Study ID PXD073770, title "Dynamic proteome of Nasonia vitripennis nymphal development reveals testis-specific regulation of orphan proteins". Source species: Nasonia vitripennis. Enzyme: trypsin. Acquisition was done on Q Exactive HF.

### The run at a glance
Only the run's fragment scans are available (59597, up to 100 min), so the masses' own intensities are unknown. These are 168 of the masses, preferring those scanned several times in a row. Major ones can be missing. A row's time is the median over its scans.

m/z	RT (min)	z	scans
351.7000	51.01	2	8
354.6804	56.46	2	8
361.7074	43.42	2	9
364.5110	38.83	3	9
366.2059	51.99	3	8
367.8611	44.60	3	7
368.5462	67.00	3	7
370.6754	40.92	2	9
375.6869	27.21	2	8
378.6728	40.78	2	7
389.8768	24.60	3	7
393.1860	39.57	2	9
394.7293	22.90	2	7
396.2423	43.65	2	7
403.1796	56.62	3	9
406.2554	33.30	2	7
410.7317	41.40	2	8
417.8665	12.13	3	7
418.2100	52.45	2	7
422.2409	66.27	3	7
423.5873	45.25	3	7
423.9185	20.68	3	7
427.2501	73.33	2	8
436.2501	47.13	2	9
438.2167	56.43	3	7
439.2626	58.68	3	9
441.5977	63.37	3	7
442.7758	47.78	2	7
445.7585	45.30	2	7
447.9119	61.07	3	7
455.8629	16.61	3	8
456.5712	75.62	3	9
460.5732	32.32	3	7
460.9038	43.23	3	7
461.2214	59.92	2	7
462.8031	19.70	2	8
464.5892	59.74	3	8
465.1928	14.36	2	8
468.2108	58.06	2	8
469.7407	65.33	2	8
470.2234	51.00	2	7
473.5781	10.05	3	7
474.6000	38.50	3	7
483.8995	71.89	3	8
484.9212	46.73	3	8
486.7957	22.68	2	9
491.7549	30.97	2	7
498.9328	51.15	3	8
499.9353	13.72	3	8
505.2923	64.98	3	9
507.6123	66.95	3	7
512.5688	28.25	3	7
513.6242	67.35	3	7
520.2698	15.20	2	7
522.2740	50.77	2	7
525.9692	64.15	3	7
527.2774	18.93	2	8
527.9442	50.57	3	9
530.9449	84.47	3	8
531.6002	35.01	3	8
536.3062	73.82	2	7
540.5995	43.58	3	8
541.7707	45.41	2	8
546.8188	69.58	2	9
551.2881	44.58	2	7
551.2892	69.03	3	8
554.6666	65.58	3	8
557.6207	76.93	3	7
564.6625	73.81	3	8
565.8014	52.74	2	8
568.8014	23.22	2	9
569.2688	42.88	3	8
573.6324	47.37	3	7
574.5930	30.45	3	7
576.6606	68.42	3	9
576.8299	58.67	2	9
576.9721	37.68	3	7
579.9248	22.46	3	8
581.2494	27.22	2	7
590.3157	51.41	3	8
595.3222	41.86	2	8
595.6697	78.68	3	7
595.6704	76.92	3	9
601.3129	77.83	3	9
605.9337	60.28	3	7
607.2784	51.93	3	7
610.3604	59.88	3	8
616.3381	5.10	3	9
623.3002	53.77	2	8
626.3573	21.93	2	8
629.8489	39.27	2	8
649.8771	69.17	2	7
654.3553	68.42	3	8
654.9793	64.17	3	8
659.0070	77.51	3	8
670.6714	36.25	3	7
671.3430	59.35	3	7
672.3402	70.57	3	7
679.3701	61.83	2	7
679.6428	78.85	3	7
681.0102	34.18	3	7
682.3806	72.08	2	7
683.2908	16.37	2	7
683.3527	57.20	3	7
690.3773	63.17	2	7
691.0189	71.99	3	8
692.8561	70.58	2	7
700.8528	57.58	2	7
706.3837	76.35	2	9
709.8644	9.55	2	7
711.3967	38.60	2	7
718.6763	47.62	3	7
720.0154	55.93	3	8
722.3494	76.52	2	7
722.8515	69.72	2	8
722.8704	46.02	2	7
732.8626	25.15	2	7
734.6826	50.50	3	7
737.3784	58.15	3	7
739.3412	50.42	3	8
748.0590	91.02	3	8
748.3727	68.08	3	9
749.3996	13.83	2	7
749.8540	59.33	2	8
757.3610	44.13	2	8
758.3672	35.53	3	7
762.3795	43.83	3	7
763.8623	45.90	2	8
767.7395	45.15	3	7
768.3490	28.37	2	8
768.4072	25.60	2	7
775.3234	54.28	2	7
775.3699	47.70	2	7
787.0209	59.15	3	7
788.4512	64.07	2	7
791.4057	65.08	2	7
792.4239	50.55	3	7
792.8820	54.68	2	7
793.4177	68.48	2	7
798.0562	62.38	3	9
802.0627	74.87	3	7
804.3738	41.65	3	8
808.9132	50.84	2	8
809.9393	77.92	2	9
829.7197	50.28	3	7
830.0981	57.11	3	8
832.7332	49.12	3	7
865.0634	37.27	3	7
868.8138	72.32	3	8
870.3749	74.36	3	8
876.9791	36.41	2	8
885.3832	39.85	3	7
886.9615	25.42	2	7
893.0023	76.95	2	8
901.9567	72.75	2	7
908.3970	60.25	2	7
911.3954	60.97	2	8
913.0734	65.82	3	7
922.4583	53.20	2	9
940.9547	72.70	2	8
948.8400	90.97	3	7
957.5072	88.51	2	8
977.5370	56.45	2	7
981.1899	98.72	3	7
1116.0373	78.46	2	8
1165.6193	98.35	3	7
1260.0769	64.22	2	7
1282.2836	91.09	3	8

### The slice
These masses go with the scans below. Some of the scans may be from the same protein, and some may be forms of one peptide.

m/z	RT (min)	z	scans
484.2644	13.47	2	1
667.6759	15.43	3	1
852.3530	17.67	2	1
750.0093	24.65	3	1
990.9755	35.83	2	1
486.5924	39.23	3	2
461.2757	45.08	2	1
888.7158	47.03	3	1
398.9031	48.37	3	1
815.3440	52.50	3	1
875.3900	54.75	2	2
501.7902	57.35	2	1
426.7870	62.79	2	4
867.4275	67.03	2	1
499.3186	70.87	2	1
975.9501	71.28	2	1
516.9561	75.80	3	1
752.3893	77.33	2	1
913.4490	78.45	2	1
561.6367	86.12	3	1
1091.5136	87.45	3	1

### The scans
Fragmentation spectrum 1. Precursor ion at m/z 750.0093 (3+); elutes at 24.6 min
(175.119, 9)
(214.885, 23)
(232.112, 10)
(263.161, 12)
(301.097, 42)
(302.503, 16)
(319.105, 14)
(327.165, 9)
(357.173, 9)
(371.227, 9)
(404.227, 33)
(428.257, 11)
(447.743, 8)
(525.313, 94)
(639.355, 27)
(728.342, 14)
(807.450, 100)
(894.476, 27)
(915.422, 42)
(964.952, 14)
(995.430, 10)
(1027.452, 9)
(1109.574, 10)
Interpreted peaks:
- y1, 175.119
- y4, 428.257
- y5, 525.313
- y5++, 263.161
- y6, 639.355
- y8, 807.450
- y8++, 404.227
- y9, 894.476
- y9++, 447.743
- y11, 1109.574
- y17++, 915.422
- y18++, 964.952
- b3, 319.105
- b3-H2O, 301.097
Peptide: ASC[Carbamidomethyl]VSDC[Carbamidomethyl]TEKNTSPANPPVGR isolated at M+1
Match probability: 90%
Protein: UBR-type domain-containing protein (A0A7M7QLY0)

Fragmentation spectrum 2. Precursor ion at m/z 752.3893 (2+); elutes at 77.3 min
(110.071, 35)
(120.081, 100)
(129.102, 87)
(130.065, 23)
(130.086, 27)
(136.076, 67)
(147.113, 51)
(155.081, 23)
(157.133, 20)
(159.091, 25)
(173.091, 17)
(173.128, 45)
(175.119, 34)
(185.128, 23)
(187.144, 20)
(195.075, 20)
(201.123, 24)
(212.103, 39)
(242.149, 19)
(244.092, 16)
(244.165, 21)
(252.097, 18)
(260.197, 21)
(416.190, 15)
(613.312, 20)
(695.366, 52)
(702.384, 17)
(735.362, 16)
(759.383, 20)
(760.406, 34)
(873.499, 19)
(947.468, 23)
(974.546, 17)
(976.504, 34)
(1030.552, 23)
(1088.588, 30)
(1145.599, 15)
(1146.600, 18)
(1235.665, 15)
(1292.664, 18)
Interpreted peaks:
- y1, 147.113
- y2, 260.197
- y6, 760.406
- y7, 873.499
- y8, 974.546
- y9, 1088.588
- y10, 1235.665
- y11, 1292.664
- y12++, 695.366
- b2, 212.103
- b4, 416.190
- y1-H2O, 129.102
- y1-NH3, 130.086
- b2-NH3, 195.075
- b3-NH3, 252.097
- internal-PG, 155.081
- Imm-F, 120.081
Peptide: NPGFNTIEEELIK
Match probability: 99%
Protein: Pseudouridylate synthase 1 homolog (100115296, A0A7M7GIA5)

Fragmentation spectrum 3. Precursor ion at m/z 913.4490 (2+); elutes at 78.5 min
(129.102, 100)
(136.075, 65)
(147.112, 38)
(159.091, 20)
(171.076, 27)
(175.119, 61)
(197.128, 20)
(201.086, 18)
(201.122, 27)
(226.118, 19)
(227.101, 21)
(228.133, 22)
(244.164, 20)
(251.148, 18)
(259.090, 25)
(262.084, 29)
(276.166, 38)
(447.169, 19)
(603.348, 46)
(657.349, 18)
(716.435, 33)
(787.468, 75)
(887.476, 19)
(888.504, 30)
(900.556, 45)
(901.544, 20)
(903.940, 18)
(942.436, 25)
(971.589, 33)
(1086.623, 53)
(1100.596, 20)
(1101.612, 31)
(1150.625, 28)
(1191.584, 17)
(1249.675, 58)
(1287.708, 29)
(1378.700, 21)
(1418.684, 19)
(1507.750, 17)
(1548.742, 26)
Interpreted peaks:
- y1, 175.119
- y5, 603.348
- y6, 716.435
- y7, 787.468
- y8, 900.556
- y9, 971.589
- y10, 1086.623
- y11, 1249.675
- y12, 1378.700
- y13, 1507.750
- b4, 447.169
- b2-H2O, 171.076
- parent-H2O++, 903.940
- internal-TV, 201.122
- internal-EE, 259.090
- Imm-Y, 136.075
Peptide: STEEEYDALAITVVER isolated at M+1
Match probability: 99%
Protein: UBR-type domain-containing protein (A0A7M7QLY0)

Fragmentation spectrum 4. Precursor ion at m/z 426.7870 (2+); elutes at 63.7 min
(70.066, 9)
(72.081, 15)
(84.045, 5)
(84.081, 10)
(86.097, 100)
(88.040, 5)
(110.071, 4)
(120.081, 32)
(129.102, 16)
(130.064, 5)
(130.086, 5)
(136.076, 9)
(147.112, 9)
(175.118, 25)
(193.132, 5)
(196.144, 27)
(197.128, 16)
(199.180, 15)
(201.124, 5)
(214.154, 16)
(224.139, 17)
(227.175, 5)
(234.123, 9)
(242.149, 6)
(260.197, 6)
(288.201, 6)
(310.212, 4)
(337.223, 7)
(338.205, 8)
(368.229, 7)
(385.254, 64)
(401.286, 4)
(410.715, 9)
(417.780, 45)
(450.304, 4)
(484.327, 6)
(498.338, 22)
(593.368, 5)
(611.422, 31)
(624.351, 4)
Interpreted peaks:
- y1, 175.118
- y2, 288.201
- y3, 385.254
- y4, 498.338
- y5, 611.422
- b2, 242.149
- y3-NH3, 368.229
- b2-H2O, 224.139
- b3-H2O, 337.223
- b3-NH3, 338.205
- b4-H2O, 450.304
- a2, 214.154
- parent-H2O++, 417.780
- internal-LL-CO, 199.180
- internal-LL, 227.175
- Imm-P, 70.066
- Imm-Q-NH3, 84.045
- Imm-L/I, 86.097
Peptide: QLLLPIR
Match probability: 95%
Other candidates: QLLIPIR, probability 5%
The I/L forms fit the peaks equally well.
Protein: UBR-type domain-containing protein (A0A7M7QLY0)

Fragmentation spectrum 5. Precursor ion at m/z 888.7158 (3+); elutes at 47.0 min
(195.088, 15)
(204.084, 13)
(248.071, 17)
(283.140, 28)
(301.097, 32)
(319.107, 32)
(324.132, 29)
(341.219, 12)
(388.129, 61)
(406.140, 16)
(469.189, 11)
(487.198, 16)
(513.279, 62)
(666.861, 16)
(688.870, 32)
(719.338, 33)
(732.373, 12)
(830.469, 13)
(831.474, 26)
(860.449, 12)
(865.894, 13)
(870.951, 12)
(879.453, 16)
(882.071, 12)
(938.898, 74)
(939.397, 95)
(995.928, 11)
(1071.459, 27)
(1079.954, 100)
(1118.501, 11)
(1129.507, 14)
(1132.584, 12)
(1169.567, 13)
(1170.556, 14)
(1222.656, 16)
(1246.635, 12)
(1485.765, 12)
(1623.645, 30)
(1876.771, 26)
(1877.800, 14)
Interpreted peaks:
- y5, 719.338
- y9, 1118.501
- y13, 1623.645
- y16, 1876.771
- y16++, 938.898
- y17++, 995.928
- y19++, 1079.954
- y20++, 1129.507
- b2, 248.071
- b3, 319.107
- b4, 406.140
- y19-NH3++, 1071.459
- b3-H2O, 301.097
- b4-H2O, 388.129
- b5-H2O, 487.198
- internal-PAN, 283.140
- y16++ M+1, 939.397
Peptide: C[Carbamidomethyl]SASVPANPGVC[Carbamidomethyl]ANC[Carbamidomethyl]GENVFQC[Carbamidomethyl]HK isolated at M+1
Match probability: 90%
Protein: UBR-type domain-containing protein (A0A7M7QLY0)

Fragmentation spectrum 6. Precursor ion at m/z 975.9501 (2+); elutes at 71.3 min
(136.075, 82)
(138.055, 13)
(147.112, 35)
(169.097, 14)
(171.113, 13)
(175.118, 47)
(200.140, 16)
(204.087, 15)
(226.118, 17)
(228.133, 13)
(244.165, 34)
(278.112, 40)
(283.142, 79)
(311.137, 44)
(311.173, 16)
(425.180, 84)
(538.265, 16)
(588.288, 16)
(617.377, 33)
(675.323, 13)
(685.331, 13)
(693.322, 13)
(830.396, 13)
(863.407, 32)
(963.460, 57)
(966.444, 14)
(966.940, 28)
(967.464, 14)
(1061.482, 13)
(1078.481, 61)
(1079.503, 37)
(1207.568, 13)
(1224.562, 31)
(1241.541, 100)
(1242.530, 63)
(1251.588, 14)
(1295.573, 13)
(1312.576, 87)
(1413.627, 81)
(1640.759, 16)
Interpreted peaks:
- y1, 147.112
- y2, 244.165
- y8, 963.460
- y9, 1078.481
- y10, 1241.541
- y11, 1312.576
- y12, 1413.627
- y14, 1640.759
- b2, 311.137
- b3, 425.180
- b4, 538.265
- b6-NH3, 693.322
- a2, 283.142
- parent-H2O++, 966.940
- internal-NL-CO, 200.140
- internal-NL, 228.133
- internal-YN, 278.112
- Imm-Y, 136.075
Peptide: FYNLTAYDFNNQDTPK
Match probability: 99%
Protein: UBR-type domain-containing protein (A0A7M7QLY0)

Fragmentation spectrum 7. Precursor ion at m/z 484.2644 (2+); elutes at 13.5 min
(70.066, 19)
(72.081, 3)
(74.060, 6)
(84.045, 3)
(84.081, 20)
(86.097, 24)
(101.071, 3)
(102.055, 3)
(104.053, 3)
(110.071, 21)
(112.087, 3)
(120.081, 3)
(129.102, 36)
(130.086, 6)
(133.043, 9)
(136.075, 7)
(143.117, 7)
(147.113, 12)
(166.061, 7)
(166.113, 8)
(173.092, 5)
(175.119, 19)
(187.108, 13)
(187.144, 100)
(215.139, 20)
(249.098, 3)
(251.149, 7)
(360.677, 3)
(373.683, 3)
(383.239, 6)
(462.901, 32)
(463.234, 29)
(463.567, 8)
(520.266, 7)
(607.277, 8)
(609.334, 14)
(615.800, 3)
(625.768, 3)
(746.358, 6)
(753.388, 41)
Interpreted peaks:
- y1, 147.113
- y3, 383.239
- y5, 609.334
- y7, 753.388
- b2, 215.139
- y1-H2O, 129.102
- y1-NH3, 130.086
- a1, 74.060
- a2, 187.144
- Imm-P, 70.066
- Imm-V, 72.081
- Imm-E-H2O, 84.045
- Imm-K-NH3, 84.081
- Imm-L/I, 86.097
- Imm-E, 102.055
- Imm-H, 110.071
Peptide: TLGSPEHVK
Match probability: 98%
Protein: UBR-type domain-containing protein (A0A7M7QLY0)

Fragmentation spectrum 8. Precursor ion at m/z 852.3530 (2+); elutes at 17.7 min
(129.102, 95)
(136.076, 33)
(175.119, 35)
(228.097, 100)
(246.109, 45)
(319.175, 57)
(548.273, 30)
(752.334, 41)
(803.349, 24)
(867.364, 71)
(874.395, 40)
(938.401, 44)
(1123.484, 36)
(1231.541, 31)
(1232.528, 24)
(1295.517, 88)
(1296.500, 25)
Interpreted peaks:
- y1, 175.119
- y3, 319.175
- y6, 548.273
- y8, 752.334
- y9, 867.364
- y10, 938.401
- y12, 1123.484
- y14, 1295.517
- b3, 246.109
- b3-H2O, 228.097
- b14-H2O, 1296.500
- Imm-Y, 136.076
Peptide: SSAYGDGQADGM[Oxidation]SAAGSR
Match probability: 99%
Protein: UBR-type domain-containing protein (A0A7M7QLY0)

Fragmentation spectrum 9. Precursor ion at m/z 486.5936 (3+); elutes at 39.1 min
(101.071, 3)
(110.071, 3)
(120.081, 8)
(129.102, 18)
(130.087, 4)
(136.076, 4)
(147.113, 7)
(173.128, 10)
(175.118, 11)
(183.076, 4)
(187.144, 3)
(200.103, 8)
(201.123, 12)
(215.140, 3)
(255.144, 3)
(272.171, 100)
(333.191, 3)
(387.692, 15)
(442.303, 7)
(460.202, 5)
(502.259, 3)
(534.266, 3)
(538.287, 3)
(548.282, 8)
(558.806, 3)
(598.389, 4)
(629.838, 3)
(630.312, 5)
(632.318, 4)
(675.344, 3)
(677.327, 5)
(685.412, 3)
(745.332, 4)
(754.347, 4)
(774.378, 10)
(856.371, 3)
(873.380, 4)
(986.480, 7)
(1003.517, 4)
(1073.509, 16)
Interpreted peaks:
- y1, 147.113
- y4, 538.287
- y5, 675.344
- y8, 1003.517
- y8++, 502.259
- y9++, 558.806
- y11++, 629.838
- b2, 200.103
- y1-H2O, 129.102
- y1-NH3, 130.087
- y8-NH3, 986.480
- b2-NH3, 183.076
- Imm-Q, 101.071
- Imm-H, 110.071
- Imm-Y, 136.076
Peptide: AQAALSQLHYVEK
Match probability: 90%
Protein: UBR-type domain-containing protein (A0A7M7QLY0)
Likely also present: KVTIVGSPESQWK, charge 3, m/z 486.94; its peaks: y2 333.191, b4 442.303, y4 548.282, b6 598.389, y5 677.327, y6 774.378

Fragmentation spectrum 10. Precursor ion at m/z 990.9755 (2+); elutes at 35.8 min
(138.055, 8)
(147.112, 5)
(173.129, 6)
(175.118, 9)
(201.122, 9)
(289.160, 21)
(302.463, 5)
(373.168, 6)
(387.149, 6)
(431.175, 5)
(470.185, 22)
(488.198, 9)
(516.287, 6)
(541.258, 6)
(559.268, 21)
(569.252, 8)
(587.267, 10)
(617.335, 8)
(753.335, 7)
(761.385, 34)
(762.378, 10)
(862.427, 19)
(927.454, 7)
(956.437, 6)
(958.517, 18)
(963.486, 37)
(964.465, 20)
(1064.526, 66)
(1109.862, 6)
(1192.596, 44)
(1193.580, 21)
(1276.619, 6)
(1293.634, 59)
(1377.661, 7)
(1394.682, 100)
Interpreted peaks:
- y1, 175.118
- y2, 289.160
- y4, 516.287
- y5, 617.335
- y7, 761.385
- y8, 862.427
- y9, 963.486
- y10, 1064.526
- y11, 1192.596
- y12, 1293.634
- y13, 1394.682
- b2, 201.122
- b4, 431.175
- b5, 488.198
- b6, 587.267
- y12-NH3, 1276.619
- y13-NH3, 1377.661
- b5-H2O, 470.185
- b6-H2O, 569.252
- a2, 173.129
- a6, 559.268
- internal-DGVT, 373.168
- internal-DDGV, 387.149
Peptide: SLDDGVTTQTTTGSTQVNR
Match probability: 99%
Protein: UBR-type domain-containing protein (A0A7M7QLY0)

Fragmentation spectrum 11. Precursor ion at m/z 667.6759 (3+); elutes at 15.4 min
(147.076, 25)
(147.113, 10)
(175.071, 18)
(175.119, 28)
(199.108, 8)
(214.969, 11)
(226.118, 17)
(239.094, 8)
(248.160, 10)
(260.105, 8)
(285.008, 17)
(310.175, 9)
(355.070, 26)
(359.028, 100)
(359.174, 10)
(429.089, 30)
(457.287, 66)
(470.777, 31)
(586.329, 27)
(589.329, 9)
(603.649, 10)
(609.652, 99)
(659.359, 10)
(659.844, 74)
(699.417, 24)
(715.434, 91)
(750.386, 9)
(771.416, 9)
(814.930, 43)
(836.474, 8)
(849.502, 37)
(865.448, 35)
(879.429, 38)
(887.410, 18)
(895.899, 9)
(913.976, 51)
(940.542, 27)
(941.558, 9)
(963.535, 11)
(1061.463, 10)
Interpreted peaks:
- y1, 147.113
- y2, 248.160
- y6, 715.434
- y8, 940.542
- y8++, 470.777
- y14++, 771.416
- y15++, 814.930
- y16++, 865.448
- y17++, 913.976
- y17+++, 609.652
- b2, 175.071
- b11, 1061.463
- a2, 147.076
Peptide: SSPTSGEKEGTPQPIKETK
Match probability: 90%
Protein: UBR-type domain-containing protein (A0A7M7QLY0)

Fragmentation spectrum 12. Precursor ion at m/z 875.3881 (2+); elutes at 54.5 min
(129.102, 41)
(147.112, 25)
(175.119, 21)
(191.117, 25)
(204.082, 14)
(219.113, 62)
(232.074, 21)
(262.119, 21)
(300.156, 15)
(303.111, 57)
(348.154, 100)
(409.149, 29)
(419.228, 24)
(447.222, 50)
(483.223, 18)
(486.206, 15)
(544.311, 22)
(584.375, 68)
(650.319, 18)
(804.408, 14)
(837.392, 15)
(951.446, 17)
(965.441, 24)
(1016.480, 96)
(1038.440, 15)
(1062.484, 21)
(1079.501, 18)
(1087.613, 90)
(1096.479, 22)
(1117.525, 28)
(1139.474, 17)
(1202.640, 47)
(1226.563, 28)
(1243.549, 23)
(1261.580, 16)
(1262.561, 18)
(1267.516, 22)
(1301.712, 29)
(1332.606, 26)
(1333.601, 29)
Interpreted peaks:
- y1, 175.119
- y7, 804.408
- y9, 1016.480
- y10, 1117.525
- b4-H2O, 486.206
Peptide: ELNM[Oxidation]ETPDVADIC[Carbamidomethyl]AR
Match probability: 90%
Protein: UBR-type domain-containing protein (A0A7M7QLY0)
Likely also present: GHLDNISNNMFIGATNSENGEM[Oxidation]NK, charge 3, m/z 875.05; its peaks: y1 147.112, b9 965.441, b10 1096.479, b11 1243.549, y12 1267.516

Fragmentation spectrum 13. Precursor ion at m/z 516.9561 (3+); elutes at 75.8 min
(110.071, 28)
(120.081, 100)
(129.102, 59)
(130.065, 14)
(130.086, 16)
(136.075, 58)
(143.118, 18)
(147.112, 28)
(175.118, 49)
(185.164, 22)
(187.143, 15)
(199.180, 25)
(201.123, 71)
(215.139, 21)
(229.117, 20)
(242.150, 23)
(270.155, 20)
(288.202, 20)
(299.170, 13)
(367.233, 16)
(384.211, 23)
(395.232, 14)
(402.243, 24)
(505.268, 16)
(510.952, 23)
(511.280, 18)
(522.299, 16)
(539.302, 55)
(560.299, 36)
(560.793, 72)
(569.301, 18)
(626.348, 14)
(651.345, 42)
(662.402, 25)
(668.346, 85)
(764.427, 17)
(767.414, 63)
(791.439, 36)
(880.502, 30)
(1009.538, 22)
Interpreted peaks:
- y1, 175.118
- y2, 288.202
- y3, 402.243
- y4, 539.302
- y4++, 270.155
- y5, 668.346
- y6, 767.414
- y6++, 384.211
- y7, 880.502
- y8, 1009.538
- y8++, 505.268
- y9++, 569.301
- b3, 299.170
- y9-H2O++, 560.299
- y9-NH3++, 560.793
- b4-NH3, 395.232
- b5-H2O, 522.299
- b6-H2O, 651.345
- b7-H2O, 764.427
- parent-H2O+++, 510.952
- parent-NH3+++, 511.280
- internal-VE-CO, 201.123
- internal-VE, 229.117
- internal-IQ, 242.150
- Imm-H, 110.071
Peptide: QGLIQELVEHNLR
Match probability: 99%
Protein: UBR-type domain-containing protein (A0A7M7QLY0)

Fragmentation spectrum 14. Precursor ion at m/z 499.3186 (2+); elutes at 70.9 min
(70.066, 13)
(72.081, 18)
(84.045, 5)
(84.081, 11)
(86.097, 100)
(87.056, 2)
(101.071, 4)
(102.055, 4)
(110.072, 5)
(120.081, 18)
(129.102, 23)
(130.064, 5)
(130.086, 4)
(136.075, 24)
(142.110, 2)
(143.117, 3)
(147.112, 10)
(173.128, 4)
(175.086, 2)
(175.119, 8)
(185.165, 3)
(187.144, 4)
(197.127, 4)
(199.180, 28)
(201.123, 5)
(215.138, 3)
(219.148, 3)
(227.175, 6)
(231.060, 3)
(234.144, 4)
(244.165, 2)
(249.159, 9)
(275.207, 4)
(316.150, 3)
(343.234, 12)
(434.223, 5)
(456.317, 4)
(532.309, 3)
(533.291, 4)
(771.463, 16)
Interpreted peaks:
- y1, 147.112
- y3, 343.234
- y4, 456.317
- y7, 771.463
- b2, 227.175
- y1-H2O, 129.102
- y1-NH3, 130.086
- a2, 199.180
- internal-IS-CO, 173.128
- internal-PV, 197.127
- internal-IS, 201.123
- internal-SLD, 316.150
- Imm-P, 70.066
- Imm-V, 72.081
- Imm-K-NH3, 84.081
- Imm-L/I, 86.097
Peptide: IISLDLPVK
Match probability: 99%
Protein: UBR-type domain-containing protein (A0A7M7QLY0)

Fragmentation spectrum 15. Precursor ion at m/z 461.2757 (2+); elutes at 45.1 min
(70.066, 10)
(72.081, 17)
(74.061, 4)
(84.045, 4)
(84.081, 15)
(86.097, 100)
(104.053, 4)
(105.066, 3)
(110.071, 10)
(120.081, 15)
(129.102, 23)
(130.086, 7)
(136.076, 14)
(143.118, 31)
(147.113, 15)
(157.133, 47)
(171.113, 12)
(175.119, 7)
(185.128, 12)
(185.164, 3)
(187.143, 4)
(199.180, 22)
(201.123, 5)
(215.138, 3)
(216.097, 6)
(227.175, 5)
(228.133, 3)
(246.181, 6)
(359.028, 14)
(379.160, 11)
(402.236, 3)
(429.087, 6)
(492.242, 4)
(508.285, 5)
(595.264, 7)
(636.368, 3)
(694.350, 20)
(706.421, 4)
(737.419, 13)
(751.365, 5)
Interpreted peaks:
- y1, 147.113
- y2, 246.181
- y5, 636.368
- y6, 737.419
- b2, 185.128
- y1-H2O, 129.102
- y1-NH3, 130.086
- a2, 157.133
- internal-LT-CO, 187.143
- internal-LT, 215.138
- internal-TN, 216.097
- internal-TNY, 379.160
- internal-LTNY, 492.242
- Imm-V, 72.081
- Imm-T, 74.061
- Imm-K-NH3, 84.081
- Imm-L/I, 86.097
- Imm-Y, 136.076
Peptide: ALTNYIVK
Match probability: 99%
Protein: UBR-type domain-containing protein (A0A7M7QLY0)

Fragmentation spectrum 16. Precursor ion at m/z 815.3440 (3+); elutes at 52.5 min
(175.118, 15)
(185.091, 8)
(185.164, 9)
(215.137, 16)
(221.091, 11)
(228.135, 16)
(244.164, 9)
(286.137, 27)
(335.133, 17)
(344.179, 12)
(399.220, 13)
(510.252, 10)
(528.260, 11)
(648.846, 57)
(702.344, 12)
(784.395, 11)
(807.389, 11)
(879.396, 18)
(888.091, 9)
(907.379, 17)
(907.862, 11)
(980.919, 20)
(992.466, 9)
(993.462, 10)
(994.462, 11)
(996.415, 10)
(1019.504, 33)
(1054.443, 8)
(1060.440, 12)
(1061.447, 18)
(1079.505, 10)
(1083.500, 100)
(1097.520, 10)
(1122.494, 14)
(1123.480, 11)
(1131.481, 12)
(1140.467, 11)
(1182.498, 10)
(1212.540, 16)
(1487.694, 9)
Interpreted peaks:
- y7, 807.389
- y9, 993.462
- y10, 1122.494
- y16++, 907.379
- y17++, 980.919
- y18++, 1054.443
- b2, 221.091
- b3, 335.133
- y20-NH3++, 1131.481
- y9 M+1, 994.462
Peptide: YGNFFC[Carbamidomethyl]DC[Carbamidomethyl]GAKEDASC[Carbamidomethyl]QALTK isolated at M+2
Match probability: 85%
Protein: UBR-type domain-containing protein (A0A7M7QLY0)

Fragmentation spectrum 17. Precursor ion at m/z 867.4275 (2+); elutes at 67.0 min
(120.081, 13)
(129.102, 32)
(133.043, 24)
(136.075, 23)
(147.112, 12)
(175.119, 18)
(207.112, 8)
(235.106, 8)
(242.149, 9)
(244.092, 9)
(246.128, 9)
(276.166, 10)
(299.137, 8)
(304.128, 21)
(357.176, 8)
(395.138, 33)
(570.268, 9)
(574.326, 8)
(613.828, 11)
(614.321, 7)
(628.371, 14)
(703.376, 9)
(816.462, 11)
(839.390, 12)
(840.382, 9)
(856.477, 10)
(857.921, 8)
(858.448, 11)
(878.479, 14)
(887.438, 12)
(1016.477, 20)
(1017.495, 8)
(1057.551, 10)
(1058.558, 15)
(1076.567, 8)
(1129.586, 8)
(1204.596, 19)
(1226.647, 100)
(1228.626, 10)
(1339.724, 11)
Interpreted peaks:
- y1, 175.119
- y5, 574.326
- y6, 703.376
- y7, 816.462
- y9, 1058.558
- y10, 1129.586
- y11, 1226.647
- y11++, 613.828
- y12, 1339.724
- b2, 235.106
- b3, 395.138
- a2, 207.112
- internal-QL, 242.149
- Imm-F, 120.081
- Imm-C(cam), 133.043
Peptide: SFC[Carbamidomethyl]LPANQLEAQSIR
Match probability: 90%
Protein: UBR-type domain-containing protein (A0A7M7QLY0)

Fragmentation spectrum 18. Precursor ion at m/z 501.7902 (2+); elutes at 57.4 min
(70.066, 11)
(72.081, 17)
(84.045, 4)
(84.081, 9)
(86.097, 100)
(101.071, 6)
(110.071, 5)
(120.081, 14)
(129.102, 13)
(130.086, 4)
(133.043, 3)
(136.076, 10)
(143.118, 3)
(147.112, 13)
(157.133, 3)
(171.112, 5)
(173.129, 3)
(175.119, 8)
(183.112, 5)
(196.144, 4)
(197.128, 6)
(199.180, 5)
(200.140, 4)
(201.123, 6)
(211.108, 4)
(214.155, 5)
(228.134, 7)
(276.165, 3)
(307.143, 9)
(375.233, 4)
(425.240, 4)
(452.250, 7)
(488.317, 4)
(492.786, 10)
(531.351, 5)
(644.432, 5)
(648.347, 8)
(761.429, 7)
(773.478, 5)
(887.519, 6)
Interpreted peaks:
- y1, 175.119
- y2, 276.165
- y3, 375.233
- y4, 488.317
- y5, 648.347
- y6, 761.429
- a1, 101.071
- a2, 214.155
- parent-H2O++, 492.786
- internal-VT-CO, 173.129
- internal-VT-H2O, 183.112
- internal-VT, 201.123
- Imm-V, 72.081
- Imm-Q-NH3, 84.045
- Imm-L/I, 86.097
- Imm-C(cam), 133.043
Peptide: QLLC[Carbamidomethyl]LVTR
Match probability: 99%
Protein: UBR-type domain-containing protein (A0A7M7QLY0)
Likely also present: INELSLAIK, charge 2, m/z 500.81; its peaks: y1 147.112, b2 228.134, y5 531.351, y6 644.432, y7 773.478, y8 887.519

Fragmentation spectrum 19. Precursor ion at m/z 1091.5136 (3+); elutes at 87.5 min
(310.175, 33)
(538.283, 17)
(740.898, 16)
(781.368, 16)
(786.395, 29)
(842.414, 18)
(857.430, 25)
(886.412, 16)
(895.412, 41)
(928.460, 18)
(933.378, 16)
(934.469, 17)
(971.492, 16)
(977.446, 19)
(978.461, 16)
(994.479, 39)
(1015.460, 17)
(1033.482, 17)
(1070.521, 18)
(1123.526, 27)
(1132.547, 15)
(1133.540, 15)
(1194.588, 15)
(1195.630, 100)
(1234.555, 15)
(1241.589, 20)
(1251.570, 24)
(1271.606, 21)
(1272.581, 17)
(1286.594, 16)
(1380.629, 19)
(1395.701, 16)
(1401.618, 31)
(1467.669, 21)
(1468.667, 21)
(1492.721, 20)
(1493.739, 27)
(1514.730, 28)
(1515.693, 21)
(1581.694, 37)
Interpreted peaks:
- y2, 310.175
- y4, 538.283
- y6, 781.368
- y7, 895.412
- y8, 994.479
- y9, 1123.526
- y10, 1251.570
- y11, 1380.629
- y12, 1467.669
- y13, 1581.694
- b9, 886.412
- b10, 1033.482
- b11, 1132.547
- y8-NH3, 977.446
- y10-NH3, 1234.555
- b10-H2O, 1015.460
- y12 M+1, 1468.667
Peptide: GLLGDATEEFVETLN[Deamidated]VNSEQEVNNEEVYK isolated at M+2
Match probability: 60%
Other candidates: GLLGDATEEFVETLNVNSEQEVNNEEVYK isolated at M+3, probability 30%
The extra dalton could be deamidation or an isotope peak.
Protein: UBR-type domain-containing protein (A0A7M7QLY0)

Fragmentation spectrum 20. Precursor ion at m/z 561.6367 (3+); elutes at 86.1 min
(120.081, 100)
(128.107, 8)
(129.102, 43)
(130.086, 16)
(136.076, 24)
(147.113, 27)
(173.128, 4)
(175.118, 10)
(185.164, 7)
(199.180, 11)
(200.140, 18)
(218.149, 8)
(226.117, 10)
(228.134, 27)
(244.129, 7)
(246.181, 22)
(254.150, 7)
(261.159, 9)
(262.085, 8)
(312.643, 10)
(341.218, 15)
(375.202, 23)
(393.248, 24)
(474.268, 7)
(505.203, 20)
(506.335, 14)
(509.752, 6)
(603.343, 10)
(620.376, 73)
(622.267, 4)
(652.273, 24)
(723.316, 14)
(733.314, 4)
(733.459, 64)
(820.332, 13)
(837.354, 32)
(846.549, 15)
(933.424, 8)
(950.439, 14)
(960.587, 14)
Interpreted peaks:
- y1, 147.113
- y2, 246.181
- y3, 393.248
- y4, 506.335
- y5, 620.376
- y6, 733.459
- y7, 846.549
- y8, 960.587
- b2, 244.129
- b4, 505.203
- b5, 652.273
- b6, 723.316
- b7, 837.354
- b8, 950.439
- y1-H2O, 129.102
- y1-NH3, 130.086
- y5-NH3, 603.343
- b2-H2O, 226.117
- b7-NH3, 820.332
- internal-NL-CO, 200.140
- internal-NL, 228.134
- internal-LF, 261.159
- internal-TC[Carbamidomethyl], 262.085
- internal-NLL, 341.218
- internal-NLF, 375.202
- internal-NLFV, 474.268
- Imm-F, 120.081
Peptide: DKTC[Carbamidomethyl]FANLLNLFVK
Match probability: 99%
Protein: UBR-type domain-containing protein (A0A7M7QLY0)

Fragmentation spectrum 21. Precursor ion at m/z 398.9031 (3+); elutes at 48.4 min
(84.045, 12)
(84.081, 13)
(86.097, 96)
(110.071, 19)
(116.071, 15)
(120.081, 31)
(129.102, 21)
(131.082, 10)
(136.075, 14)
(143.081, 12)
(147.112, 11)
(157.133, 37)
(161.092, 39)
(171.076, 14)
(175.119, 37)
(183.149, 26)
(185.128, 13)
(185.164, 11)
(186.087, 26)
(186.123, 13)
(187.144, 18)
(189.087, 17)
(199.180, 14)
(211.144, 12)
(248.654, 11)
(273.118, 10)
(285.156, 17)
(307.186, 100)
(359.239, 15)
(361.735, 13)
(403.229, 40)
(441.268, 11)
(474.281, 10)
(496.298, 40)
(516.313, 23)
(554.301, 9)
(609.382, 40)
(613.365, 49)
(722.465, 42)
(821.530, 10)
Interpreted peaks:
- y1, 175.119
- y3, 359.239
- y4, 496.298
- y4++, 248.654
- y5, 609.382
- y6, 722.465
- y6++, 361.735
- y7, 821.530
- b2, 189.087
- b2-H2O, 171.076
- a2, 161.092
- internal-LA-CO, 157.133
- internal-LA, 185.128
- internal-AN, 186.087
- internal-SAN, 273.118
- internal-ANV, 285.156
- Imm-L/I, 86.097
- Imm-H, 110.071
Peptide: TSANVLLHLAR
Match probability: 99%
Protein: UBR-type domain-containing protein (A0A7M7QLY0)

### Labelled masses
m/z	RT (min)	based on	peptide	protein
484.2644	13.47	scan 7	TLGSPEHVK	UBR-type domain-containing protein (A0A7M7QLY0)
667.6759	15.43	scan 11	SSPTSGEKEGTPQPIKETK	UBR-type domain-containing protein (A0A7M7QLY0)
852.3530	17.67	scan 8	SSAYGDGQADGM[Oxidation]SAAGSR	UBR-type domain-containing protein (A0A7M7QLY0)
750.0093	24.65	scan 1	ASC[Carbamidomethyl]VSDC[Carbamidomethyl]TEKNTSPANPPVGR isolated at M+1	UBR-type domain-containing protein (A0A7M7QLY0)
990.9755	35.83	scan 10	SLDDGVTTQTTTGSTQVNR	UBR-type domain-containing protein (A0A7M7QLY0)
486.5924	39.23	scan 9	AQAALSQLHYVEK	UBR-type domain-containing protein (A0A7M7QLY0)
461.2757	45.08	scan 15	ALTNYIVK	UBR-type domain-containing protein (A0A7M7QLY0)
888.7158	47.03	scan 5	C[Carbamidomethyl]SASVPANPGVC[Carbamidomethyl]ANC[Carbamidomethyl]GENVFQC[Carbamidomethyl]HK isolated at M+1	UBR-type domain-containing protein (A0A7M7QLY0)
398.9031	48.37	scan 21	TSANVLLHLAR	UBR-type domain-containing protein (A0A7M7QLY0)
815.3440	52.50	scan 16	YGNFFC[Carbamidomethyl]DC[Carbamidomethyl]GAKEDASC[Carbamidomethyl]QALTK isolated at M+2	UBR-type domain-containing protein (A0A7M7QLY0)
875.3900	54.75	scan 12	ELNM[Oxidation]ETPDVADIC[Carbamidomethyl]AR	UBR-type domain-containing protein (A0A7M7QLY0)
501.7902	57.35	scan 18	QLLC[Carbamidomethyl]LVTR	UBR-type domain-containing protein (A0A7M7QLY0)
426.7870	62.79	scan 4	QLLLPIR	UBR-type domain-containing protein (A0A7M7QLY0)
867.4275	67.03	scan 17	SFC[Carbamidomethyl]LPANQLEAQSIR	UBR-type domain-containing protein (A0A7M7QLY0)
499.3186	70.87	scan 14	IISLDLPVK	UBR-type domain-containing protein (A0A7M7QLY0)
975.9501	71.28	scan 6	FYNLTAYDFNNQDTPK	UBR-type domain-containing protein (A0A7M7QLY0)
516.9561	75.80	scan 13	QGLIQELVEHNLR	UBR-type domain-containing protein (A0A7M7QLY0)
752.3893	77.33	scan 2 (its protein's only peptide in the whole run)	NPGFNTIEEELIK	Pseudouridylate synthase 1 homolog (A0A7M7GIA5) (rests on one peptide)
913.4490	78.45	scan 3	STEEEYDALAITVVER isolated at M+1	UBR-type domain-containing protein (A0A7M7QLY0)
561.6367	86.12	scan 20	DKTC[Carbamidomethyl]FANLLNLFVK	UBR-type domain-containing protein (A0A7M7QLY0)
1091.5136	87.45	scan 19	GLLGDATEEFVETLN[Deamidated]VNSEQEVNNEEVYK isolated at M+2 (uncertain)	UBR-type domain-containing protein (A0A7M7QLY0)

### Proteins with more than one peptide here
- Scans 1, 3, 4, 5, 6, 7, 8, 9, 10, 11, 12, 13, 14, 15, 16, 17, 18, 19, 20 and 21: 20 peptides of UBR-type domain-containing protein (A0A7M7QLY0). These scans cover residues 117-123, 155-173, 267-281, 361-376, 920-935, 1575-1582, 1788-1808, 1919-1931, 3051-3068, 3162-3190, 3782-3805, 3894-3912, 3964-3984, 4016-4028, 4040-4047, 4525-4533, 4558-4586, 4696-4704 and 4717-4727 of its 5298 residues.